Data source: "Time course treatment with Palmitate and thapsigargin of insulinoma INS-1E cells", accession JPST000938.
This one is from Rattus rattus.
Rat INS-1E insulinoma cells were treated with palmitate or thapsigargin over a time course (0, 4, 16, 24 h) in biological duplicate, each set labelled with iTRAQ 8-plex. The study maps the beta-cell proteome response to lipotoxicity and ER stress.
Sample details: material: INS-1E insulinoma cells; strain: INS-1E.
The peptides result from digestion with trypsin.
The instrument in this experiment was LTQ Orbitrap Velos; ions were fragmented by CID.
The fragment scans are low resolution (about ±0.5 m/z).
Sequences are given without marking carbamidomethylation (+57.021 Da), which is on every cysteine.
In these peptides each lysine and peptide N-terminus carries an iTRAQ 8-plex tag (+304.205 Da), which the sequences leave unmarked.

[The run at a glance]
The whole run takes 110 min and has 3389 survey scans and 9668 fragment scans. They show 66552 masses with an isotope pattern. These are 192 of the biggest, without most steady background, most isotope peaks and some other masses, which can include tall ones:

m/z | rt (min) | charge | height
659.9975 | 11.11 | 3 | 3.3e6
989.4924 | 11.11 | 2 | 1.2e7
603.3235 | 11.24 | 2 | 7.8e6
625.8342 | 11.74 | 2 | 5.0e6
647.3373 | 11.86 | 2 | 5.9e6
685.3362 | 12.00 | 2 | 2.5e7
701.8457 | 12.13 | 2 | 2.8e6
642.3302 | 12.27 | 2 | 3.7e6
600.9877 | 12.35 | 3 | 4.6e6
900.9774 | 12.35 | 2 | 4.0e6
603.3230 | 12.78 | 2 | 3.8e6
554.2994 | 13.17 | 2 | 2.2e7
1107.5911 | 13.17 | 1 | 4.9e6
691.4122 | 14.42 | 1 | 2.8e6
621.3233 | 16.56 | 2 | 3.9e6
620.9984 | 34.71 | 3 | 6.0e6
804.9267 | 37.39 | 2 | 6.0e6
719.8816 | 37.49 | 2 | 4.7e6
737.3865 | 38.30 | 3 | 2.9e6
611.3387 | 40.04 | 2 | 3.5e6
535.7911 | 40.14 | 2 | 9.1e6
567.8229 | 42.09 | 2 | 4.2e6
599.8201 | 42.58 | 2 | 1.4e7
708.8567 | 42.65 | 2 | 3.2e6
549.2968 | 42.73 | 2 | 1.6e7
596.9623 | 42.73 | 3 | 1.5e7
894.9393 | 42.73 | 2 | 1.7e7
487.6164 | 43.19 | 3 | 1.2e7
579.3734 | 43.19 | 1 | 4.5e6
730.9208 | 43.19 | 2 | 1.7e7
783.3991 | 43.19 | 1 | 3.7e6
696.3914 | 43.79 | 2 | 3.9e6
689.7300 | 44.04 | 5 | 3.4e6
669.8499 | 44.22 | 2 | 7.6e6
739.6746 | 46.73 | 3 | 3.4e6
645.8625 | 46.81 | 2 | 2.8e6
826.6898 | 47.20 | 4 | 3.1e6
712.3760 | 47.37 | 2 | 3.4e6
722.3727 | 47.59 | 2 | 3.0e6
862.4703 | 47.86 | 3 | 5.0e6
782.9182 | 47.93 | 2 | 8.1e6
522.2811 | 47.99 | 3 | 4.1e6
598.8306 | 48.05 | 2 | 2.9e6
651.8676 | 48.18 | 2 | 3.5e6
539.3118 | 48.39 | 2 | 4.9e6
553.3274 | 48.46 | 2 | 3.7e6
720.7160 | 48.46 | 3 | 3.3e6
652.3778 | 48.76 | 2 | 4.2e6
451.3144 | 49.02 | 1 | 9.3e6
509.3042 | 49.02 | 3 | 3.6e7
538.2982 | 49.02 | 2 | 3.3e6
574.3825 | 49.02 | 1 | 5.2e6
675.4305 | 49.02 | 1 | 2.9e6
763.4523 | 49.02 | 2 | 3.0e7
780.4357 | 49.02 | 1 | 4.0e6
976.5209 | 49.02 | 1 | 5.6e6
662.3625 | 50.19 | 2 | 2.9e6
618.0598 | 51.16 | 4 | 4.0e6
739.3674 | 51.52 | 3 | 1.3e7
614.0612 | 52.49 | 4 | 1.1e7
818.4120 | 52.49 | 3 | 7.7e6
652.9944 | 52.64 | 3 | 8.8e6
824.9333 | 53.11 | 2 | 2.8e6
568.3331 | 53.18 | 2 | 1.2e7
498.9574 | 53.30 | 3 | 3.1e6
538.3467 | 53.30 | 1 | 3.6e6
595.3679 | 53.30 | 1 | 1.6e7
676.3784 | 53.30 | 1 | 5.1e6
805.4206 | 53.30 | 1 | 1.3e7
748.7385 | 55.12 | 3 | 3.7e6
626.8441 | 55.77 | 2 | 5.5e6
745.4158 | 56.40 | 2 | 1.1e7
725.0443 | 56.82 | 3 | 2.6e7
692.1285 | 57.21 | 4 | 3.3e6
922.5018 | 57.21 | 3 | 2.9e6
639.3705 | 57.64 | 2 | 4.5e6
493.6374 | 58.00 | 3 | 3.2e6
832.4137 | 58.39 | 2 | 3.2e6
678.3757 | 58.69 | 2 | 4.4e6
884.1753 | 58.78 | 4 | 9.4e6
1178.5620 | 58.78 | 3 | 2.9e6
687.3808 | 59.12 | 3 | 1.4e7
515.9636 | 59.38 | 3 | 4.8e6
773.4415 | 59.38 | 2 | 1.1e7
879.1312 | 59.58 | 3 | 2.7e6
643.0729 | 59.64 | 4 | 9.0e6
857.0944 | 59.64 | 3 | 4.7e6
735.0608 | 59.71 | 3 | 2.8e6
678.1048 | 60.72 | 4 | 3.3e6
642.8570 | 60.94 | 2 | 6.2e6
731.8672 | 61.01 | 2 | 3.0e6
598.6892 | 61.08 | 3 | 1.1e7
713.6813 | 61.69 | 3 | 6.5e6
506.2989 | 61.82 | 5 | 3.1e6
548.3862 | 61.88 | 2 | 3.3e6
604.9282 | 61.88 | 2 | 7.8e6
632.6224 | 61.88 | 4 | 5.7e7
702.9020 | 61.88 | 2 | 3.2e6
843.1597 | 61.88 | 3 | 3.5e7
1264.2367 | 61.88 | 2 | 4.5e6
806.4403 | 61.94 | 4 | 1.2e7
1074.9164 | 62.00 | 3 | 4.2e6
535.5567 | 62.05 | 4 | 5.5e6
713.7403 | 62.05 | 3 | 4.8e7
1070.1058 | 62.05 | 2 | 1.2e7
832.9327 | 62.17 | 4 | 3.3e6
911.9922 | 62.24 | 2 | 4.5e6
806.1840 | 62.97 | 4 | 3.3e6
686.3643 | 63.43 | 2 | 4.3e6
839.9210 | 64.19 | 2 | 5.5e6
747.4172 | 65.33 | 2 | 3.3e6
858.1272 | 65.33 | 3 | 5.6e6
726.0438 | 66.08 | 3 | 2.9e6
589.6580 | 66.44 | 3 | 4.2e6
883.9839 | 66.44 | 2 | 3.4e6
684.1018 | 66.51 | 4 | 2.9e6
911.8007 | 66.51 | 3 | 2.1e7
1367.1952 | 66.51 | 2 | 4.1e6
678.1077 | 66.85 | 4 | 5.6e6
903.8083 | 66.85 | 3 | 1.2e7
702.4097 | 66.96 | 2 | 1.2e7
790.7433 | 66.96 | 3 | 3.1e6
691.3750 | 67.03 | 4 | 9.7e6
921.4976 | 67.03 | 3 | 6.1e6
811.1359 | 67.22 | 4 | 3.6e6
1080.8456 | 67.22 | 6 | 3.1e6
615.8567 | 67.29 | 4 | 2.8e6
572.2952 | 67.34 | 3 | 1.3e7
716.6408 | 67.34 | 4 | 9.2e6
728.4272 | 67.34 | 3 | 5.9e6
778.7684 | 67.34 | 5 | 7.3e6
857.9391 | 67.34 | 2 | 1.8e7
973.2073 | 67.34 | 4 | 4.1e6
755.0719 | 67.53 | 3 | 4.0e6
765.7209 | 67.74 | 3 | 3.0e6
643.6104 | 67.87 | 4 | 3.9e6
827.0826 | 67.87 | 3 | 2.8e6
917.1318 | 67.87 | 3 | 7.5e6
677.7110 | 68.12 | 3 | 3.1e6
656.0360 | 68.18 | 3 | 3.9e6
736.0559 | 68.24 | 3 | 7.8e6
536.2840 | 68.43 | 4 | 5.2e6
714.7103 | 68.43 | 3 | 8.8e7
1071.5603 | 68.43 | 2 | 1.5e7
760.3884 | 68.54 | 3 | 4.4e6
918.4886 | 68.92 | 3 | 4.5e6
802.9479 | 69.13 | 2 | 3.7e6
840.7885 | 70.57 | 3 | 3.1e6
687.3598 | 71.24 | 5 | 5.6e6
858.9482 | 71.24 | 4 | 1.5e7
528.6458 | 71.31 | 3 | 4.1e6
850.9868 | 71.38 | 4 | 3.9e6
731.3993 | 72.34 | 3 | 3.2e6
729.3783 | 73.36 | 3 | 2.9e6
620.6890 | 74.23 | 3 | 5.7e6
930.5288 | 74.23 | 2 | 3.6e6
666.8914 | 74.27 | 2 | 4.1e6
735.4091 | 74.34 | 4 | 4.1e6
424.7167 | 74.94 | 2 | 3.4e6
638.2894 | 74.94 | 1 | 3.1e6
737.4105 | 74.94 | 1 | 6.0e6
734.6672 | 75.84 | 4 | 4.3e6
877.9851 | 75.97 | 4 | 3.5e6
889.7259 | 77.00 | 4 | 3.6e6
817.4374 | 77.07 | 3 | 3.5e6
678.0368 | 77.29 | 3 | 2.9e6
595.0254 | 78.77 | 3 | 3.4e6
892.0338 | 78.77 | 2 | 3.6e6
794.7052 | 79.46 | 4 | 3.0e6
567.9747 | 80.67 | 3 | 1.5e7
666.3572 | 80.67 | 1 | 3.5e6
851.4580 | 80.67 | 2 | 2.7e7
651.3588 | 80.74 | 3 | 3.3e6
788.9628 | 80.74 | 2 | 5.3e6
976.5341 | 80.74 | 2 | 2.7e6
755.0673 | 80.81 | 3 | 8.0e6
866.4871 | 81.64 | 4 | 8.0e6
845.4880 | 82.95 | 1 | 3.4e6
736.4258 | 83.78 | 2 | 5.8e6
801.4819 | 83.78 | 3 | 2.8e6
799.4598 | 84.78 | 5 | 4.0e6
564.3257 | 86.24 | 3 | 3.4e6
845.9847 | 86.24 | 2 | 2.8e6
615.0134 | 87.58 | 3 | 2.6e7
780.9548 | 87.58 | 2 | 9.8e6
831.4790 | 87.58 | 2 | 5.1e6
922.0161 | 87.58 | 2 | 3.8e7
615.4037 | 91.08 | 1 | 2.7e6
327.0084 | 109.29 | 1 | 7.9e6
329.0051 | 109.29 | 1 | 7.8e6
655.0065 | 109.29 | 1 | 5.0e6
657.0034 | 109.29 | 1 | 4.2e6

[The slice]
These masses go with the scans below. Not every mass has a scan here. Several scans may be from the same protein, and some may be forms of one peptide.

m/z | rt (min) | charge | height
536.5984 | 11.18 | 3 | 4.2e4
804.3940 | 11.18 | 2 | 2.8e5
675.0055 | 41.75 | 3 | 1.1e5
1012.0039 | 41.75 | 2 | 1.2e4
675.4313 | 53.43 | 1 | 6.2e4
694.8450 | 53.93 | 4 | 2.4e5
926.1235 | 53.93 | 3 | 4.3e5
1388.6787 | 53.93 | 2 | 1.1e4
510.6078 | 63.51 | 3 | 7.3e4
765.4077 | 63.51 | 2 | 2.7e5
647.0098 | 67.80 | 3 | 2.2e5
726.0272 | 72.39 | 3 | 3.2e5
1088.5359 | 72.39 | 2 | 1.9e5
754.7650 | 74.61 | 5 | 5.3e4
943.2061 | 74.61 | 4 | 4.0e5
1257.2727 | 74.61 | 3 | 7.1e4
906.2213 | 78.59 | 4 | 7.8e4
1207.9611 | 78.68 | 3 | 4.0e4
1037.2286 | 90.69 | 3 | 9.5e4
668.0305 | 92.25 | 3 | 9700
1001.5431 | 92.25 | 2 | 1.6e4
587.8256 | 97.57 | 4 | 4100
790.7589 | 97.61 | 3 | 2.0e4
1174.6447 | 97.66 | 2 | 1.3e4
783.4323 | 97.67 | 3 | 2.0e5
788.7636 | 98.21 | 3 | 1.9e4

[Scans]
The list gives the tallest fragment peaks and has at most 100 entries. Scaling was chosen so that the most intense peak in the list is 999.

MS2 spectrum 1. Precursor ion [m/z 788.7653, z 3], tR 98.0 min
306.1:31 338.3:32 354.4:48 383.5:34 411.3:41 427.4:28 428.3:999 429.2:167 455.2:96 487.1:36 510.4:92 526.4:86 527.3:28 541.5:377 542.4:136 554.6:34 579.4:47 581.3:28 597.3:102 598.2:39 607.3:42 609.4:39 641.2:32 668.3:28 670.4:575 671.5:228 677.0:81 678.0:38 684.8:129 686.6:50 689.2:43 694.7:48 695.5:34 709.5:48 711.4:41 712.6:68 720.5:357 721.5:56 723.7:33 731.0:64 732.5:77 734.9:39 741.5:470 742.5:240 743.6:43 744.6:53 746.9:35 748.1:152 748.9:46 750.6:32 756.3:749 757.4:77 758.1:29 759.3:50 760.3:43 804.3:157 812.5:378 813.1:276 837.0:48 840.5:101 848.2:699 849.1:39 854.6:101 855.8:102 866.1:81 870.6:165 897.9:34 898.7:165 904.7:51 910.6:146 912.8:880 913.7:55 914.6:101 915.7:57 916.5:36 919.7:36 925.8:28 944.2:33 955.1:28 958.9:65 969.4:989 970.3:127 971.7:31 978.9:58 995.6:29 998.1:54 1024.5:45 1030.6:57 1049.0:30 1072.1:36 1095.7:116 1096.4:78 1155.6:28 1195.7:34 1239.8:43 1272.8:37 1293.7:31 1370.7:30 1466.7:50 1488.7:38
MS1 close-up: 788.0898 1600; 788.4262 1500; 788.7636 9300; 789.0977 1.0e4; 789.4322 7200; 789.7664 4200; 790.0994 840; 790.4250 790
Matches:
- FSM[Oxidation]VLP[Oxidation]EVEAALAEIPGVR (65%)
- none of these (35%)
Protein: Isochorismatase domain-containing protein 1 (Isoc1, Q6I7R3, Rattus norvegicus), if the peptide is right
Ions assigned: y4 428.3, y5 +I 541.5, y6 +E 670.4, y7 +A 741.5, y8 +L 854.6, b3 +FSM[Oxidation] 686.6, b5 +VL 898.7, b8 +P[Oxidation]EV 1239.8, b9++ +E 684.8, b10++ +A 720.5, b11++ +A 756.3, b12++ +L 812.5, b13++ +A 848.2, b14++ +E 912.8, b15++ +I 969.4, b18++ +PGV 1095.7, y4-NH3 411.3, a5 870.6, y4 isotope 429.2, y5 isotope 542.4, y6 isotope 671.5, y7 isotope 742.5

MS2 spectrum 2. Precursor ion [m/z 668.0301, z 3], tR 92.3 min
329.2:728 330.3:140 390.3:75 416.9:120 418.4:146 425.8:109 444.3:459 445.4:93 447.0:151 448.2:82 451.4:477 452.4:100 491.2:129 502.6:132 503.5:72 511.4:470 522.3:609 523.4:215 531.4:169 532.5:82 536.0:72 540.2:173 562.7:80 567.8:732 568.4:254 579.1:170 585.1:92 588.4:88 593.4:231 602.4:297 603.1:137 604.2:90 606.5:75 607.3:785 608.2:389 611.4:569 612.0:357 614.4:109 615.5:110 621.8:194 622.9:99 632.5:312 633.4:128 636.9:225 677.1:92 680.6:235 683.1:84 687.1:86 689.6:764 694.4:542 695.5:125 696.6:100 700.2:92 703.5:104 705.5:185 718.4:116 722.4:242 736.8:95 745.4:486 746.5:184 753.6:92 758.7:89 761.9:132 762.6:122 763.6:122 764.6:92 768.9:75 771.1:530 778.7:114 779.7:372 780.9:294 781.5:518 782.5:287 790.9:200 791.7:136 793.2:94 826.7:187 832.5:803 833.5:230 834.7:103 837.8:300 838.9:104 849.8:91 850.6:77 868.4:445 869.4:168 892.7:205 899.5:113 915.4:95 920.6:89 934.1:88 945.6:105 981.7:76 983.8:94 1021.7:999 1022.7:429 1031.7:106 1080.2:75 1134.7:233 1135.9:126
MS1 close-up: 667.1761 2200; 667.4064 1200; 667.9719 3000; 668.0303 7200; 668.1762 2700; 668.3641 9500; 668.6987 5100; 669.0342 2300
Matches:
- LLTFLEISSSYDPGR (99%)
Protein: VPS39 subunit of HOPS complex (Vps39, A0A0G2KA50, Rattus norvegicus)
Ions assigned: y3 +PGR 329.2, y4 +D 444.3, y5 +Y 607.3, y6 +S 694.4, y7 +S 781.5, y8 +S 868.4, y9 +I 981.7, y14++ 793.2, b1 +L 418.4, b2 +L 531.4, b3 +T 632.5, b5 +FL 892.7, b6 +E 1021.7, b7 +I 1134.7, b7++ 567.8, b8++ +S 611.4, b12++ 837.8, y8-H2O 850.6, b3-H2O 614.4, b10-H2O++ 689.6, b11-H2O++ 771.1, b4 or b11++ 779.7, y4 isotope 445.4, y5 isotope 608.2, b3 isotope 633.4, y6 isotope 695.5, y7 isotope 782.5, y8 isotope 869.4, b6 isotope 1022.7, b7 isotope 1135.9

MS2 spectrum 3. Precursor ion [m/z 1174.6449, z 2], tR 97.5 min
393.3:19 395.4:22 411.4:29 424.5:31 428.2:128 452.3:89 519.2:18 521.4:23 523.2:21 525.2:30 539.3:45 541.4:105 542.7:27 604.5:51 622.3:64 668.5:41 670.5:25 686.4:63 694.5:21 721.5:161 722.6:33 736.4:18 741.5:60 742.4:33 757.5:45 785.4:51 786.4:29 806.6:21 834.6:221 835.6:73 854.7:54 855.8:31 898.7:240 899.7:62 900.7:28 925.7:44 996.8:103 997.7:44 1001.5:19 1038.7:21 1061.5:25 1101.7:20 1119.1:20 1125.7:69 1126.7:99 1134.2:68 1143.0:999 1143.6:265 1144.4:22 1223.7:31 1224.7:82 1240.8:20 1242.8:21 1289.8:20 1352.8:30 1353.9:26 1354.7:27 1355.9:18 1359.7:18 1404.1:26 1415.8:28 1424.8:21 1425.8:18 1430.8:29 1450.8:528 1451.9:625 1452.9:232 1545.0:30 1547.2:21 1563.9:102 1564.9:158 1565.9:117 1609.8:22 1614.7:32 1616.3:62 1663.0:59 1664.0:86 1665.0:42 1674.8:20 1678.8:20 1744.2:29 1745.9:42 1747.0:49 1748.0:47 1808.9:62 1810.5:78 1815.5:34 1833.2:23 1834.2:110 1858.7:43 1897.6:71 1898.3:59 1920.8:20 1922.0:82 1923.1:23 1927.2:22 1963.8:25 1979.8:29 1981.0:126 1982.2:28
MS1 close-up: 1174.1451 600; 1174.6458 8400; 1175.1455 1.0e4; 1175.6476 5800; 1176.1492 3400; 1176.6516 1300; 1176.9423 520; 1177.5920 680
Matches:
- FSM[Oxidation]VLPEVEAALAEIPGVR (99%)
Protein: Isochorismatase domain-containing protein 1 (Isoc1, Q6I7R3, Rattus norvegicus)
Ions assigned: y4 428.2, y5 +I 541.4, y6 +E 670.5, y7 +A 741.5, y8 +L 854.7, y9 +A 925.7, y10 +A 996.8, y11 +E 1125.7, y12 +V 1224.7, y14 +PE 1450.8, y15 +L 1563.9, y16 +V 1663.0, b1 +F 452.3, b2 +S 539.3, b3 +M[Oxidation] 686.4, b4 +V 785.4, b5 +L 898.7, b8 +PEV 1223.7, b9 +E 1352.8, y4-NH3 411.4, b2-H2O 521.4, a1 424.5, a4 757.5, y7 isotope 742.4, b4 isotope 786.4, y8 isotope 855.8, b5 isotope 899.7, y10 isotope 997.7

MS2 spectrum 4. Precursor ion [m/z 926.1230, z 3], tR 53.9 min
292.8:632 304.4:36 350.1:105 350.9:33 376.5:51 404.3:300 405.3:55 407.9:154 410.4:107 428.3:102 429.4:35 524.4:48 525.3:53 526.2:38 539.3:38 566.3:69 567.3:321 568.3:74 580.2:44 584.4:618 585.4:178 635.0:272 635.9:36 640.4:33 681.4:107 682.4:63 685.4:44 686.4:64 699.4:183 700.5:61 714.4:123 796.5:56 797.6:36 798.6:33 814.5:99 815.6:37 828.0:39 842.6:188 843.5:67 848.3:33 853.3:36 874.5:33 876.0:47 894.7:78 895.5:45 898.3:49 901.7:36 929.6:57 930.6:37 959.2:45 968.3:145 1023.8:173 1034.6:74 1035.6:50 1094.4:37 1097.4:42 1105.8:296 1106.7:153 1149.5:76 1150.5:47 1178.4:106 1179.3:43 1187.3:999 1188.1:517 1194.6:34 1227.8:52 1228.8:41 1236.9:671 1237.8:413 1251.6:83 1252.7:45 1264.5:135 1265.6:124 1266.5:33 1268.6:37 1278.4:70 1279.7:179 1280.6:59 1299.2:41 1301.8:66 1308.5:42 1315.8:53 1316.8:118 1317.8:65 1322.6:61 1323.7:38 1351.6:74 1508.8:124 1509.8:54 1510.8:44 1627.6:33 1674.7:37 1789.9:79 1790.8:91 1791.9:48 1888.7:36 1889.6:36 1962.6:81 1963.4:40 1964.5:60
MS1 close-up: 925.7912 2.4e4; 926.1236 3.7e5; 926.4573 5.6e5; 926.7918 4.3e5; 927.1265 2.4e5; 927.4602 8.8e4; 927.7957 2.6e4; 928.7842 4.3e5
Matches:
- VYFQSPPGAAGEGPGGADDDGPVRR (99%)
Protein: Protein phosphatase 1 regulatory subunit 14B (Ppp1r14b, Q8K3F3, Rattus norvegicus)
Ions assigned: y5 584.4, y5++ 292.8, y6 +D 699.4, y6++ 350.1, y7++ +D 407.9, y13 1268.6, y13++ 635.0, y19++ 876.0, y21++ +SP 968.3, y23++ +FQ 1105.8, y24++ +Y 1187.3, b1 +V 404.3, b2 +Y 567.3, b3 +F 714.4, b4 +Q 842.6, b5 +S 929.6, b10 1322.6, b12 +GE 1508.8, b24++ 1301.8, y5-H2O 566.3, y7-H2O 796.5, y12-NH3 1194.6, a2 539.3, a3 686.4, y7 or a4 814.5, b9 or y13-NH3 1251.6, b1 isotope 405.3, b2 isotope 568.3, y5 isotope 585.4, y6 isotope 700.5, y7-H2O isotope 797.6, b4 isotope 843.5, b5 isotope 930.6, b10 isotope 1323.7, b12 isotope 1509.8

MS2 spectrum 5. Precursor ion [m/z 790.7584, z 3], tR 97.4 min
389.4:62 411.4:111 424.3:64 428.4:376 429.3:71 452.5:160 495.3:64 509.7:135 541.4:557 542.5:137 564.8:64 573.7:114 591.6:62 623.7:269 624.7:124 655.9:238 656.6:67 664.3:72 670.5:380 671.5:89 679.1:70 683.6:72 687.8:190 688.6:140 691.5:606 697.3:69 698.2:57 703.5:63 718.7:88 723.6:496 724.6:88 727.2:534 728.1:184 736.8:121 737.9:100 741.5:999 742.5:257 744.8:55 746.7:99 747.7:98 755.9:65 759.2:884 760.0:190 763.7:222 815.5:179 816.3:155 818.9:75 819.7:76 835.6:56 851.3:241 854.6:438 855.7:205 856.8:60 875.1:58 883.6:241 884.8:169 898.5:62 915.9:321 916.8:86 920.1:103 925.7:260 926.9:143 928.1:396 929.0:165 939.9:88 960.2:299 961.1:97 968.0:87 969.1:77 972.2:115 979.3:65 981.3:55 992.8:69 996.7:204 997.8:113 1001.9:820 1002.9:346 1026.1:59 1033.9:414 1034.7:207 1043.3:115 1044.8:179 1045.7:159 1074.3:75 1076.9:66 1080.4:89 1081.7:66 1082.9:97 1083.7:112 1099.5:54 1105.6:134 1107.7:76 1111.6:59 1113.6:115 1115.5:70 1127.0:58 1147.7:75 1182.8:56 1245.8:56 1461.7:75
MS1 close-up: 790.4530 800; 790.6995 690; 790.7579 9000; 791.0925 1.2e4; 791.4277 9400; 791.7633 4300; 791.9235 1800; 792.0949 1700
Compared with scan 3, this peptide measures about 21.98 Da heavier. Shared peaks include scan 3's b5, y4, y5, y6, y7, y8, y9 and y10. Shifted by that mass: scan 3's b8 to 1245.8.
Matches:
- FSM[Oxidation]VLPEVEAALAEIPGVR + a sodium ion in place of a proton (+21.982 Da) (site open) (90%)
Protein: Isochorismatase domain-containing protein 1 (Isoc1, Q6I7R3, Rattus norvegicus)
Ions assigned: y4 428.4, y5 +I 541.4, y6 +E 670.5, y7 +A 741.5, y8 +L 854.6, y9 +A 925.7, y10 +A 996.7, y18++ 960.2, b1 +F 452.5, b5 898.5, b8 +PE[Cation:Na]V 1245.8, b10++ +EA 723.6, b11++ +A 759.2, b12++ +L 815.5, b13++ +A 851.3, b14++ +E 915.9, b15++ +I 972.2, y4-NH3 411.4, y11-H2O 1107.7, a1 424.3, y4 isotope 429.3, y5 isotope 542.5, y6 isotope 671.5, y7 isotope 742.5, y8 isotope 855.7, y9 isotope 926.9, y10 isotope 997.8

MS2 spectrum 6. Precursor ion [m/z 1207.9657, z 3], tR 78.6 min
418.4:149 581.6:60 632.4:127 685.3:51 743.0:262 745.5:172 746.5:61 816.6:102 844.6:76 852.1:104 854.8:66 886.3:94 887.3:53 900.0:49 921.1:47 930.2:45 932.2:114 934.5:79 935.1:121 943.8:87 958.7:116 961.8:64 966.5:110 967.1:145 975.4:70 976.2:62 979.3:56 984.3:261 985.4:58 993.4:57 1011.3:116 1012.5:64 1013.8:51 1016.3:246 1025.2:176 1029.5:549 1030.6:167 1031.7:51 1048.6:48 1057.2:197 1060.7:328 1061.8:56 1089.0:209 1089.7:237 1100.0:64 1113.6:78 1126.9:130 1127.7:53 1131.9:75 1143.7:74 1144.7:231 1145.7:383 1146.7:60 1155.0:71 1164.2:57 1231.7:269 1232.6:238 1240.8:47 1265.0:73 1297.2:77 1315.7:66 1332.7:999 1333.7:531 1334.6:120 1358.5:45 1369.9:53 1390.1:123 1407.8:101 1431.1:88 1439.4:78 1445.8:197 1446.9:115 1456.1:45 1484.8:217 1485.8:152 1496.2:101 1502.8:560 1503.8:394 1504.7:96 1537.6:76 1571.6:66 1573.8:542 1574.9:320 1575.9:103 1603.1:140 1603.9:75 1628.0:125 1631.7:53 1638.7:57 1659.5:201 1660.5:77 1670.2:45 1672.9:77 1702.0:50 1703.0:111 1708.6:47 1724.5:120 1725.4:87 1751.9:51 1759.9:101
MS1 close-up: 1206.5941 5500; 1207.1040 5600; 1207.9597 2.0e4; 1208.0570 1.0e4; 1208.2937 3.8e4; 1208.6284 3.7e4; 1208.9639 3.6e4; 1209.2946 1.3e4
Matches:
- IYKLNEDM[Oxidation]ACSVAGITSDANVLTNELR (99%)
Protein: Proteasome subunit alpha type-4 (Psma4, P21670, Rattus norvegicus)
Ions assigned: y5 632.4, y6 +L 745.5, y7 +V 844.6, y8 +N 958.7, y9 +A 1029.5, y10 +D 1144.7, y11 +S 1231.7, y12 +T 1332.7, y13 +I 1445.8, y14 +G 1502.8, y15 +A 1573.8, y16 +V 1672.9, y17 +S 1759.9, y26++ 1603.1, b1 +I 418.4, b2 +Y 581.6, b3 +K 1013.8, b5 +LN 1240.8, b6 +E 1369.9, b8++ +DM[Oxidation] 816.6, b9 +A 1703.0, b9++ 852.1, b10++ +C 932.2, b12++ +SV 1025.2, b13++ +A 1060.7, b14++ +G 1089.0, b15++ +I 1145.7, b18++ +TSD 1297.2, b20++ +AN 1390.1, b21++ +V 1439.4, b22++ +L 1496.2, b26++ 1724.5, y12-NH3 1315.7, b7++ or y14-H2O++ 743.0, b4 or y21++ 1126.9, b7 or y14-H2O 1484.8, y6 isotope 746.5, y9 isotope 1030.6, y11 isotope 1232.6, y12 isotope 1333.7, y13 isotope 1446.9, y14 isotope 1503.8, y15 isotope 1574.9

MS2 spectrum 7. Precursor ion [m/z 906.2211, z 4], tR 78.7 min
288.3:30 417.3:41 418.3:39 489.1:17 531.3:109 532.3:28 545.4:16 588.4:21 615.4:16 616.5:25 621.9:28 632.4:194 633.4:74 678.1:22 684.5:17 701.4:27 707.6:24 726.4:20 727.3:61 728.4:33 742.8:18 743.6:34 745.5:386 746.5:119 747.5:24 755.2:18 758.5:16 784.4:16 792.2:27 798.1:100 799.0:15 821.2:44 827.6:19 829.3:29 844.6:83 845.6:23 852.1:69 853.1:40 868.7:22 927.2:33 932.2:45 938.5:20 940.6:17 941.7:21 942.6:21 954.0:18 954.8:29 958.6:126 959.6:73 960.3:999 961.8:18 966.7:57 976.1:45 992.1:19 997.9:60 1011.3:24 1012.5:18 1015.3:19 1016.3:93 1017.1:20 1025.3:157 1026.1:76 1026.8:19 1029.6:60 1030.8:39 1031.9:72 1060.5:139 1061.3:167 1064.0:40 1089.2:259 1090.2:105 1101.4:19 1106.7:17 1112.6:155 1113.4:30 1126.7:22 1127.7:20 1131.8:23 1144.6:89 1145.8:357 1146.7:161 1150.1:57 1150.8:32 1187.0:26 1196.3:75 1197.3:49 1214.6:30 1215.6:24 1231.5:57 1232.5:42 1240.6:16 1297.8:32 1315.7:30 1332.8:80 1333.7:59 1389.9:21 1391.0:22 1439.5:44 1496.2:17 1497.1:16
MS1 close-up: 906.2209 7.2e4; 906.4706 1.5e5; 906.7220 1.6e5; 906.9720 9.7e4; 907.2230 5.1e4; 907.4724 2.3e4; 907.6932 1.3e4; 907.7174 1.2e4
The same neutral mass as scan 6, in a different charge state and at about the same time. Shared peaks include that scan's b21++, y5, y6, y7, y8, y9, y10 and y11.
Matches:
- IYKLNEDM[Oxidation]ACSVAGITSDANVLTNELR (99%)
Protein: Proteasome subunit alpha type-4 (Psma4, P21670, Rattus norvegicus)
Ions assigned: y2 +LR 288.3, y3 +E 417.3, y4 +N 531.3, y5 +T 632.4, y6 +L 745.5, y7 +V 844.6, y8 +N 958.6, y9 +A 1029.6, y10 +D 1144.6, y11 +S 1231.5, y18++ 960.3, b12++ 1025.3, b14++ +AG 1089.2, b15++ +I 1145.8, b16++ +T 1196.3, b20++ 1389.9, b21++ +V 1439.5, y12-NH3 1315.7, b12-H2O++ 1016.3, b13++ or y20-H2O++ 1060.5, y12 or b19++ 1332.8, y4 isotope 532.3, y5 isotope 633.4, y6 isotope 746.5, y7 isotope 845.6, y8 isotope 959.6, y9 isotope 1030.8, y11 isotope 1232.5

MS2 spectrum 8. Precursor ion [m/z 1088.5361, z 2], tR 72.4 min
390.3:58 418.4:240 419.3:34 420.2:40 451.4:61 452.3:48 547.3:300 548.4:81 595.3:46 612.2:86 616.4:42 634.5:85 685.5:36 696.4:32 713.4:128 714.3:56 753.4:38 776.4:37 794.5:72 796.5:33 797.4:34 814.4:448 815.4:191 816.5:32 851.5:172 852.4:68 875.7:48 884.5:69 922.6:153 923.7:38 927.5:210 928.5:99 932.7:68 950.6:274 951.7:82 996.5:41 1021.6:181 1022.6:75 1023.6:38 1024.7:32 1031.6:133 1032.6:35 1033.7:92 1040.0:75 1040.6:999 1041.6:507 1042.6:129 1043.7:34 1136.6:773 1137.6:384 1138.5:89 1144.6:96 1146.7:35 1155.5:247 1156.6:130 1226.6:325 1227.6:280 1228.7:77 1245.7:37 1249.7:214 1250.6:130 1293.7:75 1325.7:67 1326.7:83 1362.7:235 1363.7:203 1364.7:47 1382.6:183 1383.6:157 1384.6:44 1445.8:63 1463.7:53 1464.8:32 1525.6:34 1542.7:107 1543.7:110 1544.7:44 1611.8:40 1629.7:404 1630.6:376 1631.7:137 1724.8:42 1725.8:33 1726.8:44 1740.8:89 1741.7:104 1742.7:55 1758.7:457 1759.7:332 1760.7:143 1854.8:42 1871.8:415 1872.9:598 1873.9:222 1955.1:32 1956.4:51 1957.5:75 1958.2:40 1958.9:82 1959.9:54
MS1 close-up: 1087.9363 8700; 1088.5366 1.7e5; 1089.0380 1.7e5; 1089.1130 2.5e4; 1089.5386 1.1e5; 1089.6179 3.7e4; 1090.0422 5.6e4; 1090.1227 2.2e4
Matches:
- LESCGVADLITTCYGGR (99%)
Protein: Glycerol-3-phosphate dehydrogenase [NAD(+)] (Gpd1l, D3ZAP9, Rattus norvegicus)
Ions assigned: y5 612.2, y6 +T 713.4, y7 +T 814.4, y8 +I 927.5, y9 +L 1040.6, y10 +D 1155.5, y11 +A 1226.6, y12 +V 1325.7, y13 +G 1382.6, y14 +C 1542.7, y15 +S 1629.7, y16 +E 1758.7, b1 +L 418.4, b2 +E 547.3, b3 +S 634.5, b4 +C 794.5, b5 +G 851.5, b6 +V 950.6, b7 +A 1021.6, b8 +D 1136.6, b9 +L 1249.7, b10 +I 1362.7, b11 +T 1463.7, b13 +TC 1724.8, y5-NH3 595.3, y6-NH3 696.4, y7-NH3 797.4, y14-NH3 1525.6, y15-H2O 1611.8, y16-H2O 1740.8, y16-NH3 1741.7, b3-H2O 616.4, b4-H2O 776.4, b6-H2O 932.7, b11-H2O 1445.8, a1 390.3, a6 922.6, b1 isotope 419.3, b2 isotope 548.4, y6 isotope 714.3, y7 isotope 815.4, b5 isotope 852.4, y8 isotope 928.5, b6 isotope 951.7, y9 isotope 1041.6, b8 isotope 1137.6, y10 isotope 1156.6, y11 isotope 1227.6, b9 isotope 1250.6, b10 isotope 1363.7, y13 isotope 1383.6, b11 isotope 1464.8, y14 isotope 1543.7, y15 isotope 1630.6, b13 isotope 1725.8, y16-NH3 isotope 1742.7, y16 isotope 1759.7

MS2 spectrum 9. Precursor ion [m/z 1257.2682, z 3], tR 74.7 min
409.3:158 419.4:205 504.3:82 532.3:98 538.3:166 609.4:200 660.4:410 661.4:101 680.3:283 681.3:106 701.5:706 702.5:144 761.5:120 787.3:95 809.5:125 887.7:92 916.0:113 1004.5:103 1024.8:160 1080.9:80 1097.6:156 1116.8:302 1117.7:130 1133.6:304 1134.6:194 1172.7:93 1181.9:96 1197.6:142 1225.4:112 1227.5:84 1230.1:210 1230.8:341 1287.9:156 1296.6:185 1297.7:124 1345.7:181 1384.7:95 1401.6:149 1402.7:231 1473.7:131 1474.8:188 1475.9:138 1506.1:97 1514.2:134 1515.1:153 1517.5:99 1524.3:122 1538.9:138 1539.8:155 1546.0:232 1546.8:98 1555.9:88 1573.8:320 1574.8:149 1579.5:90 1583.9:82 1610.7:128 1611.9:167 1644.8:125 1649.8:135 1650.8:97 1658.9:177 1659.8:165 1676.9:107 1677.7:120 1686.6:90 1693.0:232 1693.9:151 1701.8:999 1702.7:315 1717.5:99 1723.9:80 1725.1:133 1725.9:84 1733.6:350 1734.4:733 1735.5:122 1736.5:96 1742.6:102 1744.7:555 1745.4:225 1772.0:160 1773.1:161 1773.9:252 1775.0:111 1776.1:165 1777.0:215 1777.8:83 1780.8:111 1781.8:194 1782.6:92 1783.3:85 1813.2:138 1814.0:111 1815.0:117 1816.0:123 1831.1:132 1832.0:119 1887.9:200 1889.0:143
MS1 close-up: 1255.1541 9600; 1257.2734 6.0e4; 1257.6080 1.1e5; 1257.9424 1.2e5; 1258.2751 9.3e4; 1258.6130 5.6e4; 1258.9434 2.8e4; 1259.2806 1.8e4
Matches:
- NLQTCM[Oxidation]EVLEALCGGSLGDCKEAAEAYR (99%)
Protein: N(alpha)-acetyltransferase 15, NatA auxiliary subunit (Naa15, D3ZD89, Rattus norvegicus)
Ions assigned: y3 +AYR 409.3, y4 +E 538.3, y5 +A 609.4, y6 +A 680.3, y7 +E 809.5, y9 +CK 1401.6, y9++ 701.5, y11 +GD 1573.8, y13 +SL 1773.9, y13++ 887.7, y14 +G 1831.1, y14++ 916.0, y15 +G 1887.9, y16++ +C 1024.8, y18++ +AL 1116.8, y25++ 1555.9, b1 +N 419.4, b2 +L 532.3, b3 +Q 660.4, b4 +T 761.5, b7 +CM[Oxidation]E 1197.6, b8 +V 1296.6, b10 +LE 1538.9, b22++ 1546.0, y9-NH3 1384.7, a2 504.3, b3 isotope 661.4, y6 isotope 681.3, b8 isotope 1297.7, b10 isotope 1539.8, y11 isotope 1574.8, y13 isotope 1775.0, y14 isotope 1832.0, y15 isotope 1889.0

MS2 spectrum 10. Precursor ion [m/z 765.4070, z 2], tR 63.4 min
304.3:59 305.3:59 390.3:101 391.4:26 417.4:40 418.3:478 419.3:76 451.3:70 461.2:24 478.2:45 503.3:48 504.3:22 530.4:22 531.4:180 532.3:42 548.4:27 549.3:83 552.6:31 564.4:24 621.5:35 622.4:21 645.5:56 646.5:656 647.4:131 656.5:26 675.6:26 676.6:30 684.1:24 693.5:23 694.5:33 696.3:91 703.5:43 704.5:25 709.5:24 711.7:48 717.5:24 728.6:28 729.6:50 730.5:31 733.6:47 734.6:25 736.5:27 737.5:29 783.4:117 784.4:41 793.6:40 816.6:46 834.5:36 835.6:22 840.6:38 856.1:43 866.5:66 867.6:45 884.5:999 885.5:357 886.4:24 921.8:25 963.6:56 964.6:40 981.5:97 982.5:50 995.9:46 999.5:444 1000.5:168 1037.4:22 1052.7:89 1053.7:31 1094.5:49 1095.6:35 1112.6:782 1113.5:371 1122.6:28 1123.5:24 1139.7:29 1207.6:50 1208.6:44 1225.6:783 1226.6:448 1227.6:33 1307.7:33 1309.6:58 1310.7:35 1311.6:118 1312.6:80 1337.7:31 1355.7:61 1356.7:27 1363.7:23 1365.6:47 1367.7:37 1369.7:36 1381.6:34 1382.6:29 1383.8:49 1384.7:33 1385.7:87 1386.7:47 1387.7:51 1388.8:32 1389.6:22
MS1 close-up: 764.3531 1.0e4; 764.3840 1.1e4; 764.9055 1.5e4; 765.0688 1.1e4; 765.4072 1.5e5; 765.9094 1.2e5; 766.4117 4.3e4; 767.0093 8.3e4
Matches:
- LLDTSFASSER (99%)
Protein: Protein bassoon (Bsn, O88778, Rattus norvegicus)
Ions assigned: y2 +ER 304.3, y4 +SS 478.2, y5 +A 549.3, y6 +F 696.3, y7 +S 783.4, y8 +T 884.5, y9 +D 999.5, y10 +L 1112.6, b1 +L 418.3, b2 +L 531.4, b3 +D 646.5, b5 +TS 834.5, b6 +F 981.5, b7 +A 1052.7, b8 +S 1139.7, b10 +SE 1355.7, y4-NH3 461.2, y8-H2O 866.5, y10-H2O 1094.5, b5-H2O 816.6, b6-H2O 963.6, b10-H2O 1337.7, a1 390.3, a2 503.3, b1 isotope 419.3, b3 isotope 647.4, y7 isotope 784.4, b5 isotope 835.6, y8-H2O isotope 867.6, y8 isotope 885.5, b6-H2O isotope 964.6, y9 isotope 1000.5, b7 isotope 1053.7, y10 isotope 1113.5, b10 isotope 1356.7

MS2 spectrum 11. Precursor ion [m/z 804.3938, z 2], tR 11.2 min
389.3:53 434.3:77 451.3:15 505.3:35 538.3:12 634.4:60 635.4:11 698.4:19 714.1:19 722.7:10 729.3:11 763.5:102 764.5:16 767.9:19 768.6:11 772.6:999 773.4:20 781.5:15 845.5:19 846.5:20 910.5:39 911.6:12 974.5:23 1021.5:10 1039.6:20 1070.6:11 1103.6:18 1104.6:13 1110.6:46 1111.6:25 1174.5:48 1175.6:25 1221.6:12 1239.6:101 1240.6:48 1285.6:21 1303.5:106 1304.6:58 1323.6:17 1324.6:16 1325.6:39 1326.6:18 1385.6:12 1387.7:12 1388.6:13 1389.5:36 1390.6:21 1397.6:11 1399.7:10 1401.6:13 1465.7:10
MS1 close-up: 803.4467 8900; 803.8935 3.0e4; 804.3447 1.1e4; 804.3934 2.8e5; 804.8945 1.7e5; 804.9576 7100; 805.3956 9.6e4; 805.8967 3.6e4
Matches:
- EAEEM[Oxidation]CSK (90%)
Protein: N(alpha)-acetyltransferase 15, NatA auxiliary subunit (Naa15, D3ZD89, Rattus norvegicus)
Ions assigned: y3 +CSK 698.4, y5 +EM[Oxidation] 974.5, y7 +AE 1174.5, b1 +E 434.3, b2 +A 505.3, b3 +E 634.4, b4 +E 763.5, b5 +M[Oxidation] 910.5, b3 isotope 635.4, b4 isotope 764.5, b5 isotope 911.6, y7 isotope 1175.6

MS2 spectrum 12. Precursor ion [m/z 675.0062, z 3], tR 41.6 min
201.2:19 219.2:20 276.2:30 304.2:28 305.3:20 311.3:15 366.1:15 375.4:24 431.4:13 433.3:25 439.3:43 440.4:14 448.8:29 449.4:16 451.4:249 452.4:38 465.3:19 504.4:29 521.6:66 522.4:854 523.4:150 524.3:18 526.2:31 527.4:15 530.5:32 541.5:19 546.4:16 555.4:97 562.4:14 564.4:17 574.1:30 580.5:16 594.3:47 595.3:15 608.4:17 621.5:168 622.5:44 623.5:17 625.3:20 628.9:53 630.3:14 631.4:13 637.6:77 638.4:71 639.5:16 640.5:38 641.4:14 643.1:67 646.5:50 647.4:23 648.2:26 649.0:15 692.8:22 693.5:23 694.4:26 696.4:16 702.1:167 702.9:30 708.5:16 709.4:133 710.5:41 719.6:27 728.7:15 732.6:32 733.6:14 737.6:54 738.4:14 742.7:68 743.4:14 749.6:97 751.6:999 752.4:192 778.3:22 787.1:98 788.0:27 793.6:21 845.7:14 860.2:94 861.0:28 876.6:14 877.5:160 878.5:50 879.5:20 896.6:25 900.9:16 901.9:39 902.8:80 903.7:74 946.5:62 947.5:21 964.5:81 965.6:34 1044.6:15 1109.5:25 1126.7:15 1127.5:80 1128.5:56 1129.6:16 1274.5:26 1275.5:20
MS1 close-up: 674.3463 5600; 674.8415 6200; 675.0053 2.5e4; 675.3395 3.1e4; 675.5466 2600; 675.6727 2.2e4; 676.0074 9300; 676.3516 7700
Matches:
- CEDPASYM[Oxidation]QVAK (99%)
Protein: Proton-coupled zinc antiporter SLC30A1 (Slc30a1, Q62720, Rattus norvegicus)
Ions assigned: y1 +K 451.4, y2 +A 522.4, y3 +V 621.5, y4 +Q 749.6, y5 +M[Oxidation] 896.6, y5++ 448.8, y6++ +Y 530.5, b2 +CE 594.3, b3 +D 709.4, b5 +PA 877.5, b6 +S 964.5, b7 +Y 1127.5, b8 +M[Oxidation] 1274.5, b9++ +Q 702.1, b10++ +V 751.6, b11++ +A 787.1, b6-H2O 946.5, b7-H2O 1109.5, b7-H2O++ 555.4, b8-H2O++ 628.9, y1 isotope 452.4, y2 isotope 523.4, b2 isotope 595.3, y3 isotope 622.5, b3 isotope 710.5, b5 isotope 878.5, b6-H2O isotope 947.5, b6 isotope 965.6, b7 isotope 1128.5, b8 isotope 1275.5

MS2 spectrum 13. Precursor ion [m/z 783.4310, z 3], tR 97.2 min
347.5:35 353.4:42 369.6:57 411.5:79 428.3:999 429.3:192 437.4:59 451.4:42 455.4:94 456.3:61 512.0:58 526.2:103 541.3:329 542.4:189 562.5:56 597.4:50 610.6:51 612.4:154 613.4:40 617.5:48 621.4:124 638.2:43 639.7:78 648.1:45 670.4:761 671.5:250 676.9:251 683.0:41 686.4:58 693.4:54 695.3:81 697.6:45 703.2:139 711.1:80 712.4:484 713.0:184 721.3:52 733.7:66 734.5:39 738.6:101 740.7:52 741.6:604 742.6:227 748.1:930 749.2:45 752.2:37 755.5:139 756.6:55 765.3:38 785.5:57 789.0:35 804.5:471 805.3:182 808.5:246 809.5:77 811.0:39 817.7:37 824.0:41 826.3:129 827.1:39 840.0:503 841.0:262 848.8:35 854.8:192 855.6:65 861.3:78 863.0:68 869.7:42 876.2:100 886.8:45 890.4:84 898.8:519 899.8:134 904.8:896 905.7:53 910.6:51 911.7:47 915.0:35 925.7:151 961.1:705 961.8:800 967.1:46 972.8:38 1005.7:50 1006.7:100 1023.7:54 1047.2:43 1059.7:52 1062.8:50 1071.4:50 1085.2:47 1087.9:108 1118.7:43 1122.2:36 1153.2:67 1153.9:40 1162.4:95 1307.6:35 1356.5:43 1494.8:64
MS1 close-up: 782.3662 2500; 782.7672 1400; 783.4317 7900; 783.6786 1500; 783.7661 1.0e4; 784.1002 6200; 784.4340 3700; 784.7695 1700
The same neutral mass as scan 3, at another charge and at about the same time. The peaks in common include that scan's b4, b5, y4, y5, y6, y7, y8 and y9.
Matches:
- FSM[Oxidation]VLPEVEAALAEIPGVR (99%)
Protein: Isochorismatase domain-containing protein 1 (Isoc1, Q6I7R3, Rattus norvegicus)
Ions assigned: y4 428.3, y5 +I 541.3, y6 +E 670.4, y7 +A 741.6, y8 +L 854.8, y9 +A 925.7, b3 +FSM[Oxidation] 686.4, b4 +V 785.5, b5 +L 898.8, b9++ 676.9, b10++ +A 712.4, b11 +A 1494.8, b11++ 748.1, b12++ +L 804.5, b13++ +A 840.0, b14++ +E 904.8, b15++ +I 961.1, b18++ +PGV 1087.9, y4 isotope 429.3, y6 isotope 671.5, y7 isotope 742.6, y8 isotope 855.6, b5 isotope 899.8

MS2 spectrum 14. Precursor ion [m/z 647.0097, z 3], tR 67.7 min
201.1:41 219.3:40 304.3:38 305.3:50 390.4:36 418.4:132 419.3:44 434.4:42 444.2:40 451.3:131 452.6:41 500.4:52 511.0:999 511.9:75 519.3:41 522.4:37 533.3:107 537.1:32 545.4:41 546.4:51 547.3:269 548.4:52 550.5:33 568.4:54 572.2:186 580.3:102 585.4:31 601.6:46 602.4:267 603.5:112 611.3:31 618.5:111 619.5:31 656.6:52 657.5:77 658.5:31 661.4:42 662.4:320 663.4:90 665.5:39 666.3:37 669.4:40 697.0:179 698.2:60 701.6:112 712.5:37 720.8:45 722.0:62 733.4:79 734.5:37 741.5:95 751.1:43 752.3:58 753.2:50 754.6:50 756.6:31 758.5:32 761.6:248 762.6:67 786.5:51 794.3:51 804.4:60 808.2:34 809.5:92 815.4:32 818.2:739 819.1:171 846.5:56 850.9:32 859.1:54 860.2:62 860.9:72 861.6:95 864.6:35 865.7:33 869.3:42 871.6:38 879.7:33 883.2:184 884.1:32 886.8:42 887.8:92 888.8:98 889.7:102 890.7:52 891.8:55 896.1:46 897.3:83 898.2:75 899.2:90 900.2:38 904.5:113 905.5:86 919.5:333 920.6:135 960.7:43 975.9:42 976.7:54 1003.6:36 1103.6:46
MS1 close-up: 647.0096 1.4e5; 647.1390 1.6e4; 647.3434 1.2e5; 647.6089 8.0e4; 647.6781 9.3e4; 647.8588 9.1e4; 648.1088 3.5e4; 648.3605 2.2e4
Matches:
- LEDAADVYRGLQER (99%)
Protein: N(alpha)-acetyltransferase 15, NatA auxiliary subunit (Naa15, D3ZD89, Rattus norvegicus)
Ions assigned: y2 +ER 304.3, y4 +LQ 545.4, y5 +G 602.4, y6 +R 758.5, y8++ +VY 511.0, y9++ +D 568.4, y12++ +DAA 697.0, y13++ +E 761.6, b1 +L 418.4, b2 +E 547.3, b3 +D 662.4, b4 +A 733.4, b5 +A 804.4, b6 +D 919.5, b9++ +VYR 669.4, b12++ +GLQ 818.2, b13++ +E 883.2, y5-NH3 585.4, y6-NH3 741.5, y7-NH3 904.5, b5-H2O 786.5, b12-H2O++ 809.5, a1 390.4, b1 isotope 419.3, b2 isotope 548.4, y5 isotope 603.5, b3 isotope 663.4, b4 isotope 734.5, b6 isotope 920.6

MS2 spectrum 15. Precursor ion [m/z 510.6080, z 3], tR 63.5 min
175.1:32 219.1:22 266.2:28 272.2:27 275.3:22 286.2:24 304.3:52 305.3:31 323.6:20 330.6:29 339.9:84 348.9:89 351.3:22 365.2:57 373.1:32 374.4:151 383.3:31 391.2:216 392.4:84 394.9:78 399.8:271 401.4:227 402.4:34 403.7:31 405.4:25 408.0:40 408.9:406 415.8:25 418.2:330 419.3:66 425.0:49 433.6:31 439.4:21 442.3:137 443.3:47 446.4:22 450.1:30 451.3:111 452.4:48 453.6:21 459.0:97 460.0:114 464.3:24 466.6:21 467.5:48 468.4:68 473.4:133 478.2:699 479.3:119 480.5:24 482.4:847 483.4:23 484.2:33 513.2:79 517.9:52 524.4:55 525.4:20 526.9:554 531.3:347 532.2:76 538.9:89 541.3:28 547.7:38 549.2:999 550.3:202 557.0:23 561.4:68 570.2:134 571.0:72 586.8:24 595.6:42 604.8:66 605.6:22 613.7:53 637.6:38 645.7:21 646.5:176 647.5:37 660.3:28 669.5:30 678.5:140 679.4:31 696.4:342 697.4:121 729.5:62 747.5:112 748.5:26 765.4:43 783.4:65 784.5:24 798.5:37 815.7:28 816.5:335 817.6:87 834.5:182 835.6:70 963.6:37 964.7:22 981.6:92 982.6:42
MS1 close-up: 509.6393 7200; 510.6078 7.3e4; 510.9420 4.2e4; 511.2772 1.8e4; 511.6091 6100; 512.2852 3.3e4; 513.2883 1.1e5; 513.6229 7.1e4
Same neutral mass as scan 10, in a different charge state and at about the same time. The peaks in common include that scan's b2, b3, b5, b6, y4, y5, y6 and y7.
Matches:
- LLDTSFASSER (99%)
Protein: Protein bassoon (Bsn, O88778, Rattus norvegicus)
Ions assigned: y1 +R 175.1, y3 +SE 391.2, y4 +S 478.2, y5 +A 549.2, y6 +F 696.4, y6++ 348.9, y7 +S 783.4, b2 +LL 531.3, b3 +D 646.5, b4 +T 747.5, b4++ 374.4, b5 +S 834.5, b6 +F 981.6, b7++ +A 526.9, b8++ +S 570.2, b10++ +SE 678.5, y2-H2O 286.2, y6-H2O++ 339.9, b5-H2O 816.5, b5-H2O++ 408.9, b6-H2O++ 482.4, b5++ or b1 418.2, y4 isotope 479.3, y5 isotope 550.3, b3 isotope 647.5, y6 isotope 697.4, b4 isotope 748.5, y7 isotope 784.5, b5-H2O isotope 817.6, b5 isotope 835.6, b6 isotope 982.6

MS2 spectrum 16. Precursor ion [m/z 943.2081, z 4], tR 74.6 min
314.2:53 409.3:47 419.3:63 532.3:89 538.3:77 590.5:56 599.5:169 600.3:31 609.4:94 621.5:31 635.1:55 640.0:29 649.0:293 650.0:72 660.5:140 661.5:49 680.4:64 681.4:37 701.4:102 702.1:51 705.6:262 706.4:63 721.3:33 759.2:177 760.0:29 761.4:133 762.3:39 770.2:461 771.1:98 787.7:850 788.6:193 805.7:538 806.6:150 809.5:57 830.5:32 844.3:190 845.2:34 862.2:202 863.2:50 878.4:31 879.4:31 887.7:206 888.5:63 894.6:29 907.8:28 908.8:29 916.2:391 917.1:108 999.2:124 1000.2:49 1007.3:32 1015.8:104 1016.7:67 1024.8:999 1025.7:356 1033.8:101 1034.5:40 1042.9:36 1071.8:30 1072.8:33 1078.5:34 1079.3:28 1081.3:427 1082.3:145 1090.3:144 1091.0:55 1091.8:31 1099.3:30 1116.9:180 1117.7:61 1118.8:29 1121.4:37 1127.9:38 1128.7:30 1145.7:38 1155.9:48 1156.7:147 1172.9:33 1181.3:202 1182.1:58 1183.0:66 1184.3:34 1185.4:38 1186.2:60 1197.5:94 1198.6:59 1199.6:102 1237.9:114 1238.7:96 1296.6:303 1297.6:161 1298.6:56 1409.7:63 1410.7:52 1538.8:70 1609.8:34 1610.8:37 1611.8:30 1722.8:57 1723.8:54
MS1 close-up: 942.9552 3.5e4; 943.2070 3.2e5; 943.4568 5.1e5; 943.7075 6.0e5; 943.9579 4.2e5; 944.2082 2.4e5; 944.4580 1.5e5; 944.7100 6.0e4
Same neutral mass as scan 9, at another charge and at about the same time. Shared peaks include scan 9's y5, y6, y7, y9++, y13++, y14++, y16++ and y18++.
Matches:
- NLQTCM[Oxidation]EVLEALCGGSLGDCKEAAEAYR (99%)
Protein: N(alpha)-acetyltransferase 15, NatA auxiliary subunit (Naa15, D3ZD89, Rattus norvegicus)
Ions assigned: y3 +AYR 409.3, y4 +E 538.3, y5 +A 609.4, y6 +A 680.4, y7 +E 809.5, y9++ +CK 701.4, y10++ +D 759.2, y12++ +LG 844.3, y13++ +S 887.7, y14++ +G 916.2, y16++ +CG 1024.8, y17++ +L 1081.3, y18++ +A 1116.9, y19++ +E 1181.3, y20++ +L 1237.9, b1 +N 419.3, b2 +L 532.3, b3 +Q 660.5, b4 +T 761.4, b7 +CM[Oxidation]E 1197.5, b7++ 599.5, b8 +V 1296.6, b8++ 649.0, b9 +L 1409.7, b9++ 705.6, b10 +E 1538.8, b10++ 770.2, b11 +A 1609.8, b11++ 805.7, b12 +L 1722.8, b12++ 862.2, b15++ +CGG 999.2, b17++ +SL 1099.3, b16-H2O++ 1033.8, b17-H2O++ 1090.3, y11++ or y19+++ 787.7, b3 isotope 661.5, b4 isotope 762.3, b7 isotope 1198.6, b8 isotope 1297.6, b9 isotope 1410.7, b12 isotope 1723.8

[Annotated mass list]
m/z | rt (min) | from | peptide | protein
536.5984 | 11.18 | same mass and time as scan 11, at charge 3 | EAEEM[Oxidation]CSK | Naa15
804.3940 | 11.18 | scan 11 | EAEEM[Oxidation]CSK | Naa15
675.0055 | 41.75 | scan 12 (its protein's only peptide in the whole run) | CEDPASYM[Oxidation]QVAK | Slc30a1 (rests on one peptide)
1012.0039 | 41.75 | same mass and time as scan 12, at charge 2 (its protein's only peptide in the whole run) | CEDPASYM[Oxidation]QVAK | Slc30a1 (rests on one peptide)
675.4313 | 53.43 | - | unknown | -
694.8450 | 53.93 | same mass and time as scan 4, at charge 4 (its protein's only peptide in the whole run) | VYFQSPPGAAGEGPGGADDDGPVRR | Ppp1r14b (rests on one peptide)
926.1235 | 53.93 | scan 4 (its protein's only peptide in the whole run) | VYFQSPPGAAGEGPGGADDDGPVRR | Ppp1r14b (rests on one peptide)
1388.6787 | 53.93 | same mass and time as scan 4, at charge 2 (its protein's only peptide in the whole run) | VYFQSPPGAAGEGPGGADDDGPVRR | Ppp1r14b (rests on one peptide)
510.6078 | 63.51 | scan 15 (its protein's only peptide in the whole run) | LLDTSFASSER | Bsn (rests on one peptide)
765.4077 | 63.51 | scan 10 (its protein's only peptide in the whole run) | LLDTSFASSER | Bsn (rests on one peptide)
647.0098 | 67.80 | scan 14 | LEDAADVYRGLQER | Naa15
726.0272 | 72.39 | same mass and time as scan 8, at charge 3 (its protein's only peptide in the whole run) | LESCGVADLITTCYGGR | Gpd1l (rests on one peptide)
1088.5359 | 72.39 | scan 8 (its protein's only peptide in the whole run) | LESCGVADLITTCYGGR | Gpd1l (rests on one peptide)
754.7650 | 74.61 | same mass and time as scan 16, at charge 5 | NLQTCM[Oxidation]EVLEALCGGSLGDCKEAAEAYR | Naa15
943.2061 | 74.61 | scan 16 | NLQTCM[Oxidation]EVLEALCGGSLGDCKEAAEAYR | Naa15
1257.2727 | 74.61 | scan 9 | NLQTCM[Oxidation]EVLEALCGGSLGDCKEAAEAYR | Naa15
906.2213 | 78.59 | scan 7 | IYKLNEDM[Oxidation]ACSVAGITSDANVLTNELR | Psma4
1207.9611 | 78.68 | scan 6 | IYKLNEDM[Oxidation]ACSVAGITSDANVLTNELR | Psma4
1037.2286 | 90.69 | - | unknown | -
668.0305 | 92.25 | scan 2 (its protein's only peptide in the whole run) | LLTFLEISSSYDPGR | Vps39 (rests on one peptide)
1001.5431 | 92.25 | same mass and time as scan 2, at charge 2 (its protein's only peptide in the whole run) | LLTFLEISSSYDPGR | Vps39 (rests on one peptide)
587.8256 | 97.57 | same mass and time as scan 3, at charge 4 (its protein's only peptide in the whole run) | FSM[Oxidation]VLPEVEAALAEIPGVR | Isoc1 (rests on one peptide)
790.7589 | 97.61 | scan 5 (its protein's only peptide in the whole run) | FSM[Oxidation]VLPEVEAALAEIPGVR with a sodium ion in place of a proton (+21.982 Da) (unlocalised) | Isoc1 (rests on one peptide)
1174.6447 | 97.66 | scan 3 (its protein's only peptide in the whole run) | FSM[Oxidation]VLPEVEAALAEIPGVR | Isoc1 (rests on one peptide)
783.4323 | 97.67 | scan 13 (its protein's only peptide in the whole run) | FSM[Oxidation]VLPEVEAALAEIPGVR | Isoc1 (rests on one peptide)
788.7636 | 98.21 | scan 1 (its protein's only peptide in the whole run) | FSM[Oxidation]VLP[Oxidation]EVEAALAEIPGVR (uncertain) | Isoc1, if the peptide is right (rests on one peptide)

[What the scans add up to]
- Scans 9, 11, 14 and 16: 3 peptides of N(alpha)-acetyltransferase 15, NatA auxiliary subunit (Naa15, D3ZD89, Rattus norvegicus). These scans cover residues 240-253, 460-467 and 797-824 of its 865 residues.